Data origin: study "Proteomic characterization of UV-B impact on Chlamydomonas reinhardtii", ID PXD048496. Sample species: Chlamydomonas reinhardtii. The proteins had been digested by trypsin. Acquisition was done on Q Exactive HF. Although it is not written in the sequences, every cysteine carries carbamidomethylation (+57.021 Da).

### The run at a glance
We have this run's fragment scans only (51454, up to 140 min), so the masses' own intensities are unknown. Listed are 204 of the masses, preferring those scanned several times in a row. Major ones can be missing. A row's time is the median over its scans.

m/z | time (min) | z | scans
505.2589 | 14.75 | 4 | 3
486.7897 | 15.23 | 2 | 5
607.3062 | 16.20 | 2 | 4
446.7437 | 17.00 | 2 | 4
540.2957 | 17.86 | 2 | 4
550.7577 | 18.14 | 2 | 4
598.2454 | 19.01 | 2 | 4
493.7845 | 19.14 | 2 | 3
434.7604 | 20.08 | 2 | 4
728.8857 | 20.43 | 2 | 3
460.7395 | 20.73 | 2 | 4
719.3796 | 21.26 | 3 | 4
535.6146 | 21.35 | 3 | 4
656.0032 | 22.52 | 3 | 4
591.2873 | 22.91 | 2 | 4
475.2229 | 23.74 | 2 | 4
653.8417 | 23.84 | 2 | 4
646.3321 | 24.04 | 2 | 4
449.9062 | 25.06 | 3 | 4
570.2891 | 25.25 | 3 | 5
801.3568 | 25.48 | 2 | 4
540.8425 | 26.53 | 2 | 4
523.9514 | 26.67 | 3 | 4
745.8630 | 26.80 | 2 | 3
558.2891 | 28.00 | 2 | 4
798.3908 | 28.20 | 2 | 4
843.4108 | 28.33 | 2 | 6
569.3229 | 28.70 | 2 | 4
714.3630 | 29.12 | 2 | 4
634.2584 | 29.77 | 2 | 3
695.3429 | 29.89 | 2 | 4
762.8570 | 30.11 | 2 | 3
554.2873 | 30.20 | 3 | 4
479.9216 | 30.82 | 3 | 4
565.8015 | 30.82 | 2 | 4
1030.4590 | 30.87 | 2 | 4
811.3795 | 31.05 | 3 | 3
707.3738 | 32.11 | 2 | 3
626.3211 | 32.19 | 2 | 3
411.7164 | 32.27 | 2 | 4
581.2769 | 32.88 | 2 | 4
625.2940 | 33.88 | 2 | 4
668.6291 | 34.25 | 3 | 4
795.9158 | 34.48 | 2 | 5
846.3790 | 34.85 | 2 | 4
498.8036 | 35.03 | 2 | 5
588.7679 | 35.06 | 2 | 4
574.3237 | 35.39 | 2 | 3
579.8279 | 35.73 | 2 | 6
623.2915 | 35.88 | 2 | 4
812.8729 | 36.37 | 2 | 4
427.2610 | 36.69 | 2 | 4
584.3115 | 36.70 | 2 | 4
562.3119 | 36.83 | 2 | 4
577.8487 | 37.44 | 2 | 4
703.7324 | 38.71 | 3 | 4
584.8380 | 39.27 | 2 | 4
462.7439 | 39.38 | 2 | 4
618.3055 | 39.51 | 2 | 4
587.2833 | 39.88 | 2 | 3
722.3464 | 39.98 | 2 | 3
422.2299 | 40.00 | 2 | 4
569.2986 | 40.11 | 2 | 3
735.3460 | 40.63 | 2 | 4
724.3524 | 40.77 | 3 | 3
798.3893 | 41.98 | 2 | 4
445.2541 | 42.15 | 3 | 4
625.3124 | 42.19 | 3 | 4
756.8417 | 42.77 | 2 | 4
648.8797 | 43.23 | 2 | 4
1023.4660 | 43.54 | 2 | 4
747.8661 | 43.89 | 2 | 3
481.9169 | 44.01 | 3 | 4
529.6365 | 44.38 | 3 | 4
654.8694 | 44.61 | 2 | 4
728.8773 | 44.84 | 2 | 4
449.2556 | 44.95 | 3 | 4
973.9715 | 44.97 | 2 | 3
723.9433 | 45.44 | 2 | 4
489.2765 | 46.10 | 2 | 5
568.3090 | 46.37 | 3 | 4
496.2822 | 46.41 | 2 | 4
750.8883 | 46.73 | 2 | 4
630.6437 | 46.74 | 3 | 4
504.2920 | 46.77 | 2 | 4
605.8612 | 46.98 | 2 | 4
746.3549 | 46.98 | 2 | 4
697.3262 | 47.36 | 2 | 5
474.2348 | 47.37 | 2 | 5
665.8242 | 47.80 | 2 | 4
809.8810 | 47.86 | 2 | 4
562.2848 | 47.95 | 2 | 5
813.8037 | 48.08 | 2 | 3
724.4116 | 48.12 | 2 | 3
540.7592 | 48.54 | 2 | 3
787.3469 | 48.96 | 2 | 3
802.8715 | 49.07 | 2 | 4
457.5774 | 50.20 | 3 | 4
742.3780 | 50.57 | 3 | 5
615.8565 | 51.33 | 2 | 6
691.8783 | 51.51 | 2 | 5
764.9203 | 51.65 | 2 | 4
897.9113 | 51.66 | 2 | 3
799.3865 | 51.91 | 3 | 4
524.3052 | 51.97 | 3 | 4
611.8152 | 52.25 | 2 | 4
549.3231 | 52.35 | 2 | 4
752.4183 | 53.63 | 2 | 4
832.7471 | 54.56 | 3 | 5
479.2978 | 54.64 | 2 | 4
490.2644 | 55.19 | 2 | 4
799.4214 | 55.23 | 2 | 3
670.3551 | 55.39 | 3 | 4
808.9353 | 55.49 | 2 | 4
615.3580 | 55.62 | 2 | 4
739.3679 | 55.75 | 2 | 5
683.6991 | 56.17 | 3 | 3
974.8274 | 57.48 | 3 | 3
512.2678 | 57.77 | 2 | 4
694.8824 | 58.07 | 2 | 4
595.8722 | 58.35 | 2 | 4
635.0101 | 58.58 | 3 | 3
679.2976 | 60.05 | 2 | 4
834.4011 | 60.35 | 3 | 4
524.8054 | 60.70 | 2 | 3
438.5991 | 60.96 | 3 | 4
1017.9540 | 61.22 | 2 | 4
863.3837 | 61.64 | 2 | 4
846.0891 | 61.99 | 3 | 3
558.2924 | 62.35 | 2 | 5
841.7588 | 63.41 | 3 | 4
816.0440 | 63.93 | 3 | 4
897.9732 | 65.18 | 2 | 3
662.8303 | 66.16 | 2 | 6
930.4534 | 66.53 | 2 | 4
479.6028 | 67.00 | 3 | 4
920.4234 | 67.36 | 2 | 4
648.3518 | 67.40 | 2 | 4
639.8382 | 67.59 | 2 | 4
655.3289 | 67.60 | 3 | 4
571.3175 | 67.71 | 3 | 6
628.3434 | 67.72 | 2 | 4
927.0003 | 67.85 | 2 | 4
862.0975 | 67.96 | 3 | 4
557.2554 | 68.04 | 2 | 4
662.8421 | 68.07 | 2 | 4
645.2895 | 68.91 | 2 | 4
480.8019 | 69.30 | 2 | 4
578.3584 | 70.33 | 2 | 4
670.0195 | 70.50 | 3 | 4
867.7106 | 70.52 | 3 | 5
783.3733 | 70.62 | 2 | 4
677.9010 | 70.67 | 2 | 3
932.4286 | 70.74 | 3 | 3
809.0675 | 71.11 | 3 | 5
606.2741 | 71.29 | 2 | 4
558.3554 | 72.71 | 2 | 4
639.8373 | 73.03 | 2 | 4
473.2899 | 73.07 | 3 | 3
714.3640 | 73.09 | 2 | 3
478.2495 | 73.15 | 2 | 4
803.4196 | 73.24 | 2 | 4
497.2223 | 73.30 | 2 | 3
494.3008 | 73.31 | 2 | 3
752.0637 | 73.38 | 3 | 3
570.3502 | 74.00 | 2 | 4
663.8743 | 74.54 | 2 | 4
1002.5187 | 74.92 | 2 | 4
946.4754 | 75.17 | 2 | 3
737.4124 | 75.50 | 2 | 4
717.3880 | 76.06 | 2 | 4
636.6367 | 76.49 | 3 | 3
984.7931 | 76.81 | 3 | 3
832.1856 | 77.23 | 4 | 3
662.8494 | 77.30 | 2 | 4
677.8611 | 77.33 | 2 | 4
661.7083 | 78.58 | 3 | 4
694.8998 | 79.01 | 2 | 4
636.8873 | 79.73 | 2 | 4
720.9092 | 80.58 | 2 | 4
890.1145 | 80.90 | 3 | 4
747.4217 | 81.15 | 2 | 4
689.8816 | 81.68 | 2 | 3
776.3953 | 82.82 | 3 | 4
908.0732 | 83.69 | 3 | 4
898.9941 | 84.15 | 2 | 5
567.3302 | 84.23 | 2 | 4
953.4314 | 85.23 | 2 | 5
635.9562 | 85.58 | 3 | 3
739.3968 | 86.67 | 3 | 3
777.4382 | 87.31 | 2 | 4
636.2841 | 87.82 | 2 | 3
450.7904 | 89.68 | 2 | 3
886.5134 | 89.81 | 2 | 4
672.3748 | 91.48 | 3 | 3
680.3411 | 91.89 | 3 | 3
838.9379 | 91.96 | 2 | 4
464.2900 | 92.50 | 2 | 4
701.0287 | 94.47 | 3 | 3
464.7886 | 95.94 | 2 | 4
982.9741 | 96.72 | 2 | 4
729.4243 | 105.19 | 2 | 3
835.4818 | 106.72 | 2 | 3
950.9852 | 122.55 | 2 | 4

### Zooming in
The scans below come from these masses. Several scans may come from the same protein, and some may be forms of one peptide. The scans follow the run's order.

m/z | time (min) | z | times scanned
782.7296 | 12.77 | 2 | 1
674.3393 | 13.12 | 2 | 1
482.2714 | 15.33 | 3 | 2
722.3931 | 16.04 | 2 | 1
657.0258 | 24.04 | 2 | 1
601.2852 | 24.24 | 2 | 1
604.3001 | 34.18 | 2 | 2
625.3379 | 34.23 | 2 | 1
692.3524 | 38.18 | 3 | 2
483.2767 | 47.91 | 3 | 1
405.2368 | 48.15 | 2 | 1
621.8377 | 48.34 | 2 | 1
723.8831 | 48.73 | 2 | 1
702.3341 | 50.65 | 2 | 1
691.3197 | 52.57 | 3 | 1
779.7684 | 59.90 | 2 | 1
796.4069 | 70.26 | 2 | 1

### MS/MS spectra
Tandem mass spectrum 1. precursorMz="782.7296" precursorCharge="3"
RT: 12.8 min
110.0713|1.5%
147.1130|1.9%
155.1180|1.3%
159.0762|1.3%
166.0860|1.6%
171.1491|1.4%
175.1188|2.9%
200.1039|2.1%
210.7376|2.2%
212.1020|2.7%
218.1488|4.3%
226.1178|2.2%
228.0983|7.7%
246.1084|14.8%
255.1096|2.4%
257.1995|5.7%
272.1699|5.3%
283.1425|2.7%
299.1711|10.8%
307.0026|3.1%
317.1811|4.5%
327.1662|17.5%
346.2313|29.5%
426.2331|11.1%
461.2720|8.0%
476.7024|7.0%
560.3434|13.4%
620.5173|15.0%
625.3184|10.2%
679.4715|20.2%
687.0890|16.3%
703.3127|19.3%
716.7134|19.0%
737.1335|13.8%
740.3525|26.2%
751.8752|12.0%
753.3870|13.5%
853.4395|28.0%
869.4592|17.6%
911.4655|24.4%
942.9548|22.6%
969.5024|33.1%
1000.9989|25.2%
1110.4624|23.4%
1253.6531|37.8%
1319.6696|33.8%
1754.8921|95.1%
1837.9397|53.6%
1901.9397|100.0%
Fragment annotation: {"y1": 147.1130, "y2": 218.1488, "y4": 461.2720, "y5": 560.3434, "y16": 1754.8921, "y17": 1901.9397, "y18++": 1000.9989, "y21+++": 753.3870, "b3": 246.1084, "b18++": 942.9548, "y16-NH3++": 869.4592, "y17-CH4SO": 1837.9397, "b3-H2O": 228.0983, "b4-H2O": 327.1662, "b5-H2O": 426.2331, "int GT": 159.0762, "immonium H": 110.0713}
First choice: SGTVVM[Oxidation]GTQSQSVHEQLVDKAK with an M+1 precursor, probability 90%
From: Eukaryotic translation initiation factor 3 subunit E (CHLRE_12g498100v5, A8JGK5)

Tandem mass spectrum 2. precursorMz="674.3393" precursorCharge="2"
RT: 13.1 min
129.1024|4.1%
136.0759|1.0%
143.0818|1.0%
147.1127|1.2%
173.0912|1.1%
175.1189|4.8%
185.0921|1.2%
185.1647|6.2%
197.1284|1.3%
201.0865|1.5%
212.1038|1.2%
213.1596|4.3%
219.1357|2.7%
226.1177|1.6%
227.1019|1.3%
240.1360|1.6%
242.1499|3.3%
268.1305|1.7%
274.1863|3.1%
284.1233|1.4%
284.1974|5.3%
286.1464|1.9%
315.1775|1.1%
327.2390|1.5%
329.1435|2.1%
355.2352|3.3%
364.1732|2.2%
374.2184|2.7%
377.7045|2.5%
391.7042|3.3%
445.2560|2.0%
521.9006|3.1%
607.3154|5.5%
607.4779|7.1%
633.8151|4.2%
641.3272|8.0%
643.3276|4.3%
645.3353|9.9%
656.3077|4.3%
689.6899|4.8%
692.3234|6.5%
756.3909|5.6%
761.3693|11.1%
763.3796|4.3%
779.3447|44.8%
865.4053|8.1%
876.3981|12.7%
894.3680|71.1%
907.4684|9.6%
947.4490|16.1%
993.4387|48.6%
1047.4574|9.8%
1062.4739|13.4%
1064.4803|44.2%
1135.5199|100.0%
Fragment annotation: {"y1": 175.1189, "y3": 374.2184, "y4": 445.2560, "y6": 692.3234, "y7": 779.3447, "y8": 894.3680, "y9": 993.4387, "y10": 1064.4803, "y11": 1135.5199, "b2": 213.1596, "b3": 284.1974, "b4": 355.2352, "y2-NH3": 286.1464, "y10-NH3": 1047.4574, "a2": 185.1647, "a4": 327.2390, "int AA": 143.0818, "int VAA": 242.1499}
First choice: LVAAVDSSCAAQR, probability 99%
From: NSG6 protein (NSG6, Q65Z20)

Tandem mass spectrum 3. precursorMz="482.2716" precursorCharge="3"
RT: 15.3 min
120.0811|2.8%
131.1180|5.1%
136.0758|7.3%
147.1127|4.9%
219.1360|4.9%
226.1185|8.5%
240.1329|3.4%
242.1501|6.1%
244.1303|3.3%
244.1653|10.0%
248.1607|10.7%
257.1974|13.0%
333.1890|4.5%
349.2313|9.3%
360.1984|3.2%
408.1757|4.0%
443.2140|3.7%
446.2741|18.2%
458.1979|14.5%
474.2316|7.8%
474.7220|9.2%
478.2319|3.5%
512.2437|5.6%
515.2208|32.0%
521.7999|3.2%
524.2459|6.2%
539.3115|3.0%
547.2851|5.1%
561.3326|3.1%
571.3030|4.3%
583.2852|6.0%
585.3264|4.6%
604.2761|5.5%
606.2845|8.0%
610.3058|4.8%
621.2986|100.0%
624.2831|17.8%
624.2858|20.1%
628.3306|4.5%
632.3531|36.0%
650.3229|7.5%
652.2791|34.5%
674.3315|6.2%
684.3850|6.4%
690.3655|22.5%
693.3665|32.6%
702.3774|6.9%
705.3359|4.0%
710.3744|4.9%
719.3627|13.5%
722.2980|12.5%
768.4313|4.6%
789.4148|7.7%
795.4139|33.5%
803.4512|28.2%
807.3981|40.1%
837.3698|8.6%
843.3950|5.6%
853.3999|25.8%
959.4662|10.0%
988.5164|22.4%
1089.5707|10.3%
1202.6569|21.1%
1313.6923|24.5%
Fragment annotation: {"y1": 147.1127, "y2": 248.1607, "y6": 690.3655, "y7": 803.4512, "b2": 242.1501}
First choice: LQGSQKIEEAITK, probability 90%
From: NADH:ubiquinone oxidoreductase 24 kD subunit (CHLRE_10g450400v5, Q6V9B3)
Probable second peptide in the scan: GVSVPGYER/2 at m/z 482.25, with b3 244.1303, y4 524.2459, y5 621.2986, y7 807.3981

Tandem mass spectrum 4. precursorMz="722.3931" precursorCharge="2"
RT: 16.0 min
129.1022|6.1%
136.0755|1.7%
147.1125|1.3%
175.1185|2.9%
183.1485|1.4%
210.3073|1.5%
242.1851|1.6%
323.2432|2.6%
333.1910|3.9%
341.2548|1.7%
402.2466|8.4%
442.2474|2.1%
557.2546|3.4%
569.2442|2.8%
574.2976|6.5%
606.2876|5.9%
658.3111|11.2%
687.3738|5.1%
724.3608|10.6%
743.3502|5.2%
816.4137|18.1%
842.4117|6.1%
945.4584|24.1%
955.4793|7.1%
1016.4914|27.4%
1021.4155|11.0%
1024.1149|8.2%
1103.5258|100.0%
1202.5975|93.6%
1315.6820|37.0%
Fragment annotation: {"y1": 175.1185, "y3": 402.2466, "y5": 574.2976, "y6": 687.3738, "y7": 816.4137, "y8": 945.4584, "y9": 1016.4914, "y10": 1103.5258, "y11": 1202.5975, "y12": 1315.6820, "b2": 242.1851, "b3": 341.2548, "b3-H2O": 323.2432}
First choice: KLVSAEEIGDVQR, probability 99%
From: Uncharacterized protein (CHLRE_17g705000v5, A8IPQ9)

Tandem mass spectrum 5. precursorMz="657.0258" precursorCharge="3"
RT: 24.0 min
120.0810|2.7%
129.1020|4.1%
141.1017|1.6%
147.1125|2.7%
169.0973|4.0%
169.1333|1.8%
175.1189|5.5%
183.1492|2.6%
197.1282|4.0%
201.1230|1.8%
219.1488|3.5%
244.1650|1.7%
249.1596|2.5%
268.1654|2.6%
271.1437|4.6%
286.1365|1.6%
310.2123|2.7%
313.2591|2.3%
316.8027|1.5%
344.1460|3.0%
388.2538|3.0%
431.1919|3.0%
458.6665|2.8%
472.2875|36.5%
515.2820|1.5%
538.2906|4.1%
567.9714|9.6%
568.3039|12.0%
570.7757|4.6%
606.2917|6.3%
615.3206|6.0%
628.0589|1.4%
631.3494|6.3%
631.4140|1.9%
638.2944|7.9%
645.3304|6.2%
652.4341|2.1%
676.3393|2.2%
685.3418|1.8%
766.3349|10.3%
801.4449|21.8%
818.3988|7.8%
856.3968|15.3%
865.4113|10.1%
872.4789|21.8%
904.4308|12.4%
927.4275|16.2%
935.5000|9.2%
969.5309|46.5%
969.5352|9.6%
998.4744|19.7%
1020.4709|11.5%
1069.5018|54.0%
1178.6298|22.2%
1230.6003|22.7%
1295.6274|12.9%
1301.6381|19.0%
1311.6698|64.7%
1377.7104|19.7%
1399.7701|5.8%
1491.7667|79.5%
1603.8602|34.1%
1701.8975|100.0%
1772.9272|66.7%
Fragment annotation: {"y1": 175.1189, "y4": 472.2875, "y11": 1178.6298, "y13": 1377.7104, "y14": 1491.7667, "y16": 1701.8975, "y16+++": 567.9714, "y17": 1772.9272, "y18++": 935.5000, "b2": 197.1282, "b3": 268.1654, "y12-NH3++": 645.3304, "a2": 169.1333, "y16+++ isotope": 568.3039}
First choice: VPAPINAQPSGPPRDPLSR, probability 90%
From: Uncharacterized protein (CHLRE_03g174300v5, A8IE74)
Probable second peptide in the scan: IDDPAGLQDGLAK/2 at m/z 656.84, with y1 147.1125, b3 344.1460, y4 388.2538, y8 801.4449, y9 872.4789, y10 969.5352

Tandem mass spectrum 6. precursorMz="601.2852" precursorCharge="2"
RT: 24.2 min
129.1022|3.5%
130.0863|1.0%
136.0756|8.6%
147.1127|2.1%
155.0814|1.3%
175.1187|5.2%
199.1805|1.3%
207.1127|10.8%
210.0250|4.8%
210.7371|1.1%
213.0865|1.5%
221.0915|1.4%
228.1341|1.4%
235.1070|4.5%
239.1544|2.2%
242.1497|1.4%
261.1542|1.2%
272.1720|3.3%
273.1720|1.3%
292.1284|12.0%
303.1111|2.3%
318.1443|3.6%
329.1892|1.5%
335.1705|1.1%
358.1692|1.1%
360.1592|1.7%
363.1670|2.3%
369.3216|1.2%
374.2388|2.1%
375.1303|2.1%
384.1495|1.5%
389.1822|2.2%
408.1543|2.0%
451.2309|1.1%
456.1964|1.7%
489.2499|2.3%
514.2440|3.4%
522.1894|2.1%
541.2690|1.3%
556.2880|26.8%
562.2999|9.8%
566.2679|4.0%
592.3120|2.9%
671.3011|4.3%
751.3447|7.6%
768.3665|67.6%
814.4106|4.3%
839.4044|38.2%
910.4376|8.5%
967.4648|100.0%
Fragment annotation: {"y1": 175.1187, "y4": 556.2880, "y6": 768.3665, "y7": 839.4044, "y8": 910.4376, "y9": 967.4648, "b2": 235.1070, "b3": 292.1284, "b4": 363.1670, "y6-NH3": 751.3447, "a2": 207.1127, "a4": 335.1705, "int PD": 213.0865, "int YG": 221.0915, "immonium Y": 136.0756}
First choice: AYGAAPDFYAR, probability 99%
From: Galactokinase (CHLRE_17g732300v5, A0A2K3CR25)

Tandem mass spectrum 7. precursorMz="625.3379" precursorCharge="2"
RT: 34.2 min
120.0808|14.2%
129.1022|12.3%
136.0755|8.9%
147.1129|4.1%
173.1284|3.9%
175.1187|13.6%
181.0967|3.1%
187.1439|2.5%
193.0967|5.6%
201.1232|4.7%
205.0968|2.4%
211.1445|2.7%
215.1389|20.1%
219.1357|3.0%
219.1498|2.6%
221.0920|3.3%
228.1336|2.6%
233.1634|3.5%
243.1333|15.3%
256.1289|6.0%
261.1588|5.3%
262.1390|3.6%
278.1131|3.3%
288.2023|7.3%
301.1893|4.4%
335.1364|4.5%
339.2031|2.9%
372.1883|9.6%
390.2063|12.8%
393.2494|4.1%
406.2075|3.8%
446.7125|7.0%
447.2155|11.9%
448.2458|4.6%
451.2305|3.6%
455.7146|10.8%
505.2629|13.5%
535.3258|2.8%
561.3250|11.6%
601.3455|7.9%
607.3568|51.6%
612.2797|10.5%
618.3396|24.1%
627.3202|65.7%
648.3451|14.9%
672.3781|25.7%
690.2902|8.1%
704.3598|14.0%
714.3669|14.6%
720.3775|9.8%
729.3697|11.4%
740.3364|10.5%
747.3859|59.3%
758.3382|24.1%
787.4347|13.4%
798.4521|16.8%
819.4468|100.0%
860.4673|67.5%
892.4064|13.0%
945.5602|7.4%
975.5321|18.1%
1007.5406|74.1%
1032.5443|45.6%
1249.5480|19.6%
Fragment annotation: {"y1": 147.1129, "y2": 262.1390, "y4": 505.2629, "y5": 618.3396, "y6": 747.3859, "y7": 860.4673, "y8": 1007.5406, "b2": 243.1333, "b3": 390.2063, "y1-H2O": 129.1022, "y6-H2O": 729.3697, "b3-H2O": 372.1883, "a2": 215.1389, "immonium F": 120.0808}
First choice: ELFLEIDKDK, probability 99%
From: Uncharacterized protein (CHLRE_17g705000v5, A8IPQ9)

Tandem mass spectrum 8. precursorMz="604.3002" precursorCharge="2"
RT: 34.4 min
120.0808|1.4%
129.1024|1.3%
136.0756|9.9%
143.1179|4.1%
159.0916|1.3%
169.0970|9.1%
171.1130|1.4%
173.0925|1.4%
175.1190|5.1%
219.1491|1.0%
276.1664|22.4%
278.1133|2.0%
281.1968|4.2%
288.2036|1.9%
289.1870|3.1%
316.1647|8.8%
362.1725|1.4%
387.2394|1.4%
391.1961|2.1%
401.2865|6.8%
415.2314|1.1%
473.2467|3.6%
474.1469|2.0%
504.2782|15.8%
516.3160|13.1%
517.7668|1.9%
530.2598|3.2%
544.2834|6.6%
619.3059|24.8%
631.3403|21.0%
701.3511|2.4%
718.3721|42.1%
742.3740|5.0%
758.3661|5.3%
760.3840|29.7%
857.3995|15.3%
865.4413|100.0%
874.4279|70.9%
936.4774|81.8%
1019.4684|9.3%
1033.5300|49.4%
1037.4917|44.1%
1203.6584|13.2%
Fragment annotation: {"y1": 175.1190, "y2": 288.2036, "y3": 401.2865, "y4": 516.3160, "y5": 631.3403, "y6": 760.3840, "y7": 874.4279, "y8": 1037.4917, "b2": 171.1130, "y6-H2O": 742.3740, "y7-NH3": 857.3995, "b3-H2O": 316.1647, "a2": 143.1179, "int NEDD": 474.1469, "immonium Y": 136.0756}
First choice: GLYNEDDILR, probability 99%
From: Eukaryotic translation initiation factor 3 subunit E (CHLRE_12g498100v5, A8JGK5)
Probable second peptide in the scan: TAPAFVDLDTR/2 at m/z 603.31, with b2 173.0925, y2 276.1664, y3 391.1961, y4 504.2782, y5 619.3059, y6 718.3721, y7 865.4413, y8 936.4774, y9 1033.5300

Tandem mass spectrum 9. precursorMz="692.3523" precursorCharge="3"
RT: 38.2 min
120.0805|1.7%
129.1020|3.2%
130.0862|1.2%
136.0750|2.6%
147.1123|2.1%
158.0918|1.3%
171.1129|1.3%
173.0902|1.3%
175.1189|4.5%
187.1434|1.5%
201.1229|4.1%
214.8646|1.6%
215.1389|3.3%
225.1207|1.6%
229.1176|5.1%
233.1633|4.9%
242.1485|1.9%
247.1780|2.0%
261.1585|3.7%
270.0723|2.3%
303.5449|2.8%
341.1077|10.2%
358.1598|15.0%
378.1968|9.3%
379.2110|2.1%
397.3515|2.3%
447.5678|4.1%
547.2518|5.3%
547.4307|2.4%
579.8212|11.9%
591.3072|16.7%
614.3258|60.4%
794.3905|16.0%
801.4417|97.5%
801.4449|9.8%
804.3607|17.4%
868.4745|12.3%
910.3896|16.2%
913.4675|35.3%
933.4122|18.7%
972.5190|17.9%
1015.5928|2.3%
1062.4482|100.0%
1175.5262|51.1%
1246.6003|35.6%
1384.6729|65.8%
Fragment annotation: {"y1": 147.1123, "y4": 378.1968, "y7": 591.3072, "y9": 801.4449, "b7": 804.3607, "b9": 1062.4482, "b10": 1175.5262, "y1-H2O": 129.1020, "y1-NH3": 130.0862, "immonium Y": 136.0750}
First choice: SGRPNYEEELVPLGGVSGSK, probability 90%
From: Major facilitator superfamily (MFS) profile domain-containing protein (CHLRE_12g503000v5, A8IJH7)

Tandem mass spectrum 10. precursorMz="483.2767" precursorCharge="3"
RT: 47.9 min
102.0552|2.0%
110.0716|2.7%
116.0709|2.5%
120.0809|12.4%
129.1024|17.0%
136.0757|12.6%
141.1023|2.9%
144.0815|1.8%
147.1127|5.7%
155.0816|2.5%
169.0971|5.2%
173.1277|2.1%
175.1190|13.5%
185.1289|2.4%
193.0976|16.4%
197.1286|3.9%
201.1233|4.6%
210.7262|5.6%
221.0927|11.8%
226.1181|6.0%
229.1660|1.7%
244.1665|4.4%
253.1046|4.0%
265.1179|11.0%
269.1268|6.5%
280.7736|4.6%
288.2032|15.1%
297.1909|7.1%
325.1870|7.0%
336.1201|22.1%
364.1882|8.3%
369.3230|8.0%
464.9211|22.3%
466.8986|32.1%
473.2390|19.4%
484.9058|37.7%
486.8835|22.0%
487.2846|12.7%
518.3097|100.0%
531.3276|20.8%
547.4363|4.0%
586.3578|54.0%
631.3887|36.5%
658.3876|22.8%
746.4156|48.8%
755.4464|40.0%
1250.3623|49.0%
Fragment annotation: {"y1": 116.0709, "y2": 244.1665, "y5": 487.2846, "y6": 586.3578, "b2": 265.1179, "b3": 364.1882, "immonium Y": 136.0757}
First choice: TYVLANTVVGSVKP, probability 90%
From: Eukaryotic translation initiation factor 3 subunit E (CHLRE_12g498100v5, A8JGK5)

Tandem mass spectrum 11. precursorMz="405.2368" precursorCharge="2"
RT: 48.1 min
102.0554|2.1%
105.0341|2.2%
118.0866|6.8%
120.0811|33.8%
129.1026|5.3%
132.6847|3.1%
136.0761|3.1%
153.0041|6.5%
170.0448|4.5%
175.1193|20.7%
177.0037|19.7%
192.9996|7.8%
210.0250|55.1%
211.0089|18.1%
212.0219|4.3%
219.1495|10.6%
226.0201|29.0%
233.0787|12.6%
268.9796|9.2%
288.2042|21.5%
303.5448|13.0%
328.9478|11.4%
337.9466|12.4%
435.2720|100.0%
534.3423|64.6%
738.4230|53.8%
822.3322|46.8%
Fragment annotation: {"y1": 175.1193, "y2": 288.2042, "y3": 435.2720, "y4": 534.3423, "y6": 738.4230, "immonium F": 120.0811}
First choice: AGFVFLR, probability 99%
From: Uncharacterized protein (CHLRE_03g174300v5, A8IE74)

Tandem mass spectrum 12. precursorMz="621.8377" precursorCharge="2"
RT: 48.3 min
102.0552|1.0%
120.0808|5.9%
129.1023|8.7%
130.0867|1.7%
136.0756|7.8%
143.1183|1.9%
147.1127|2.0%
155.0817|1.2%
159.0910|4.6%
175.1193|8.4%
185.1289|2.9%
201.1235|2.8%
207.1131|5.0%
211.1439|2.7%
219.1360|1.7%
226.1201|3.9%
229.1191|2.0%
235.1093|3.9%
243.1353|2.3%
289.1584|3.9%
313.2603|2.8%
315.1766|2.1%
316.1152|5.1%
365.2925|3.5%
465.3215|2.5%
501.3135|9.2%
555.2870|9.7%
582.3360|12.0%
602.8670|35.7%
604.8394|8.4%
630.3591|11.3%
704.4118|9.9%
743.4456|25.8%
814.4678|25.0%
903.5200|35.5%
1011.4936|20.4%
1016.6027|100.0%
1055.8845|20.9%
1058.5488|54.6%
Fragment annotation: {"y1": 175.1193, "y3": 289.1584, "y5": 501.3135, "y6": 630.3591, "y7": 743.4456, "y8": 814.4678, "y10": 1058.5488, "b2": 185.1289, "int ADE": 316.1152, "immonium E": 102.0552}
First choice: LADEALEVLGGR, probability 99%
From: SET domain-containing protein (CHLRE_17g719400v5, A0A2K3CQ77)

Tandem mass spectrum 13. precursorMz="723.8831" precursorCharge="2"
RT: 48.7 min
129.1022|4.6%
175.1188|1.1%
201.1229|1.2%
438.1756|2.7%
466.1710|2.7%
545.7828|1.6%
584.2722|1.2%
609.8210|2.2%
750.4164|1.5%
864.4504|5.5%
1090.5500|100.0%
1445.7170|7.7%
Fragment annotation: {"y1": 175.1188, "y6": 750.4164, "y7": 864.4504, "y9": 1090.5500, "y9++": 545.7828, "y10++": 609.8210, "a2": 201.1229}
First choice: DLKPENFLLSDR, probability 90%
From: Uncharacterized protein (CHLRE_17g705000v5, A8IPQ9)

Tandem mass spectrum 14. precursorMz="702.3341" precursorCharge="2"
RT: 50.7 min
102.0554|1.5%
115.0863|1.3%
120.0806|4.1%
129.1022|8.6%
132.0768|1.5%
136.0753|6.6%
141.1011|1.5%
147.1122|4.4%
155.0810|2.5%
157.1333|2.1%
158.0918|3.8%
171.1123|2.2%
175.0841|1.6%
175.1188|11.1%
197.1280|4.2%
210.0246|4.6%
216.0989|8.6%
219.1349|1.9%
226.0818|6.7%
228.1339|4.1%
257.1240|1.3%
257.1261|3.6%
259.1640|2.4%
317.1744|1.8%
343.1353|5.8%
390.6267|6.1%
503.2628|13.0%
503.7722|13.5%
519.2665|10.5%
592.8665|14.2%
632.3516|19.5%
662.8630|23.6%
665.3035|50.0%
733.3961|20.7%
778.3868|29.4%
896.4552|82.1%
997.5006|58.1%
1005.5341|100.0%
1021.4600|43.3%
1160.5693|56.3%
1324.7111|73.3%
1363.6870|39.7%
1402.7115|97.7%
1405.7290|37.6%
Fragment annotation: {"y1": 175.1188, "y5": 632.3516, "y6": 733.3961, "y7": 896.4552, "y8": 997.5006, "y9": 1160.5693, "y1-NH3": 158.0918, "b2-H2O": 226.0818, "a2": 216.0989, "immonium E": 102.0554, "immonium Y": 136.0753}
First choice: NEYTYTSWLAR, probability 99%
From: Intraflagellar transport protein 56 (DYF13, A8JA42)

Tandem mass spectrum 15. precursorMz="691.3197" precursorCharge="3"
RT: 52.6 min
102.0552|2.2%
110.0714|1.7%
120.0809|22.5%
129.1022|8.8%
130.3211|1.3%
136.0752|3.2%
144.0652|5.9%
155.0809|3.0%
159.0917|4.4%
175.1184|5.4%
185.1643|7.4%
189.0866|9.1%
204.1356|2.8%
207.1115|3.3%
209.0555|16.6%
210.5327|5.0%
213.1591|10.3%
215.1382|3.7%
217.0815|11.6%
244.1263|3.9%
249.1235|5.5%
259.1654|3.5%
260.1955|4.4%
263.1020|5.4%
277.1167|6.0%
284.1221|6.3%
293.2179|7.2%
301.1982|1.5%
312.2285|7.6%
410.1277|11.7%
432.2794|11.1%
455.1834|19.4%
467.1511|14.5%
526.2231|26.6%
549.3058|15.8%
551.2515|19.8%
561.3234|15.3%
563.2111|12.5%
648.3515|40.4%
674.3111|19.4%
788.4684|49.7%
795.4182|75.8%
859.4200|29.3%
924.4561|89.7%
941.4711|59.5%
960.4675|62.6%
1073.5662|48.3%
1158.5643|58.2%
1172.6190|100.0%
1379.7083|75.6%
Fragment annotation: {"y2": 260.1955, "y4": 432.2794, "y5": 561.3234, "y6": 648.3515, "y7": 795.4182, "y8": 924.4561, "y10": 1158.5643, "b2": 217.0815, "y1-H2O": 129.1022, "a2": 189.0866, "int AAT": 244.1263, "int PENN": 455.1834, "int PENNA": 526.2231, "immonium E": 102.0552, "immonium F": 120.0809}
First choice: DTPENNAATSFEFSEATLK, probability 90%
From: NADH:ubiquinone oxidoreductase 24 kD subunit (CHLRE_10g450400v5, Q6V9B3)

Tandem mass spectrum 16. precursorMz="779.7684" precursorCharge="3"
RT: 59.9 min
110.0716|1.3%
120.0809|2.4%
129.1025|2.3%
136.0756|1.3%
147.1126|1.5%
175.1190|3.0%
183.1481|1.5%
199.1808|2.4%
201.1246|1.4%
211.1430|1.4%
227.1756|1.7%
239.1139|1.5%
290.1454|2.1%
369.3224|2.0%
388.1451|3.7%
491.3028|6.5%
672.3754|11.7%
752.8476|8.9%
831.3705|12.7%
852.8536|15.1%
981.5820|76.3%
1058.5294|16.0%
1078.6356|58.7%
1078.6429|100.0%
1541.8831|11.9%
Fragment annotation: {"y1": 175.1190, "y5": 672.3754, "y8": 981.5820, "y9": 1078.6356, "int PL-CO": 183.1481, "int PL": 211.1430, "immonium F": 120.0809}
First choice: LKEVIDNQTFAPPLVQLQQR, probability 60%
From: Eukaryotic translation initiation factor 3 subunit E (CHLRE_12g498100v5, A8JGK5), if the peptide is right

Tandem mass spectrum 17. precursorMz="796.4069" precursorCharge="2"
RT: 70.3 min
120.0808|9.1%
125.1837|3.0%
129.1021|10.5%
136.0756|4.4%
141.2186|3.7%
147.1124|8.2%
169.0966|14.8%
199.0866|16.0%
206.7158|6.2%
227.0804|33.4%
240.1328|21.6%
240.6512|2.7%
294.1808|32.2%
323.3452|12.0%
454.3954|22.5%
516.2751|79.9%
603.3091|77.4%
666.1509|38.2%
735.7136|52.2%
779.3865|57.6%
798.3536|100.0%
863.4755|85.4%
Fragment annotation: {"y1": 147.1124, "y5": 516.2751, "y6": 603.3091, "y8": 863.4755, "y1-H2O": 129.1021, "int PAA": 240.1328, "immonium F": 120.0808}
First choice: DVPAAFQFLSPGSQK, probability 80%
From: NSG6 protein (NSG6, Q65Z20), if the peptide is right

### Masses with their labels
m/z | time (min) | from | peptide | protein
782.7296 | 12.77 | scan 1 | SGTVVM[Oxidation]GTQSQSVHEQLVDKAK with an M+1 precursor | Eukaryotic translation initiation factor 3 subunit E (A8JGK5)
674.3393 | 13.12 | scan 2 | LVAAVDSSCAAQR | NSG6
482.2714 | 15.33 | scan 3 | LQGSQKIEEAITK | NADH:ubiquinone oxidoreductase 24 kD subunit (Q6V9B3)
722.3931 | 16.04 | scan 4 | KLVSAEEIGDVQR | Uncharacterized protein (A8IPQ9)
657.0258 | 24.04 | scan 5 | VPAPINAQPSGPPRDPLSR | Uncharacterized protein (A8IE74)
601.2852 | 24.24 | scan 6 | AYGAAPDFYAR | Galactokinase (A0A2K3CR25)
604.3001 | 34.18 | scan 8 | GLYNEDDILR | Eukaryotic translation initiation factor 3 subunit E (A8JGK5)
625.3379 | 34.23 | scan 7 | ELFLEIDKDK | Uncharacterized protein (A8IPQ9)
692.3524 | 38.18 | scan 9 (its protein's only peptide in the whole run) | SGRPNYEEELVPLGGVSGSK | Major facilitator superfamily (MFS) profile domain-containing protein (A8IJH7) (rests on one peptide)
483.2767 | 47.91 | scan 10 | TYVLANTVVGSVKP | Eukaryotic translation initiation factor 3 subunit E (A8JGK5)
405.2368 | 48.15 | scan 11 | AGFVFLR | Uncharacterized protein (A8IE74)
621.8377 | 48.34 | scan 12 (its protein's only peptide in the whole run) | LADEALEVLGGR | SET domain-containing protein (A0A2K3CQ77) (rests on one peptide)
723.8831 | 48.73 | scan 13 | DLKPENFLLSDR | Uncharacterized protein (A8IPQ9)
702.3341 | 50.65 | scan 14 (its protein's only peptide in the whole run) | NEYTYTSWLAR | DYF13 (rests on one peptide)
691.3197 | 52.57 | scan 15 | DTPENNAATSFEFSEATLK | NADH:ubiquinone oxidoreductase 24 kD subunit (Q6V9B3)
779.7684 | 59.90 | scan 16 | LKEVIDNQTFAPPLVQLQQR (uncertain) | Eukaryotic translation initiation factor 3 subunit E (A8JGK5), if the peptide is right
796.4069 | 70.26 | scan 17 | DVPAAFQFLSPGSQK (uncertain) | NSG6, if the peptide is right

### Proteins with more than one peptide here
- Scans 1, 8 and 10: 3 peptides of Eukaryotic translation initiation factor 3 subunit E (CHLRE_12g498100v5, A8JGK5). These scans cover residues 32-41, 388-409 and 415-428 of its 428 residues. Scan 16 may belong here too.
- Scans 3 and 15: 2 peptides of NADH:ubiquinone oxidoreductase 24 kD subunit (CHLRE_10g450400v5, Q6V9B3). These scans cover residues 53-71 and 153-165 of its 282 residues.
- Scans 4, 7 and 13: 3 peptides of Uncharacterized protein (CHLRE_17g705000v5, A8IPQ9). These scans cover residues 206-218, 295-306 and 479-488 of its 613 residues.
- Scans 5 and 11: 2 peptides of Uncharacterized protein (CHLRE_03g174300v5, A8IE74). These scans cover residues 145-170 of its 266 residues.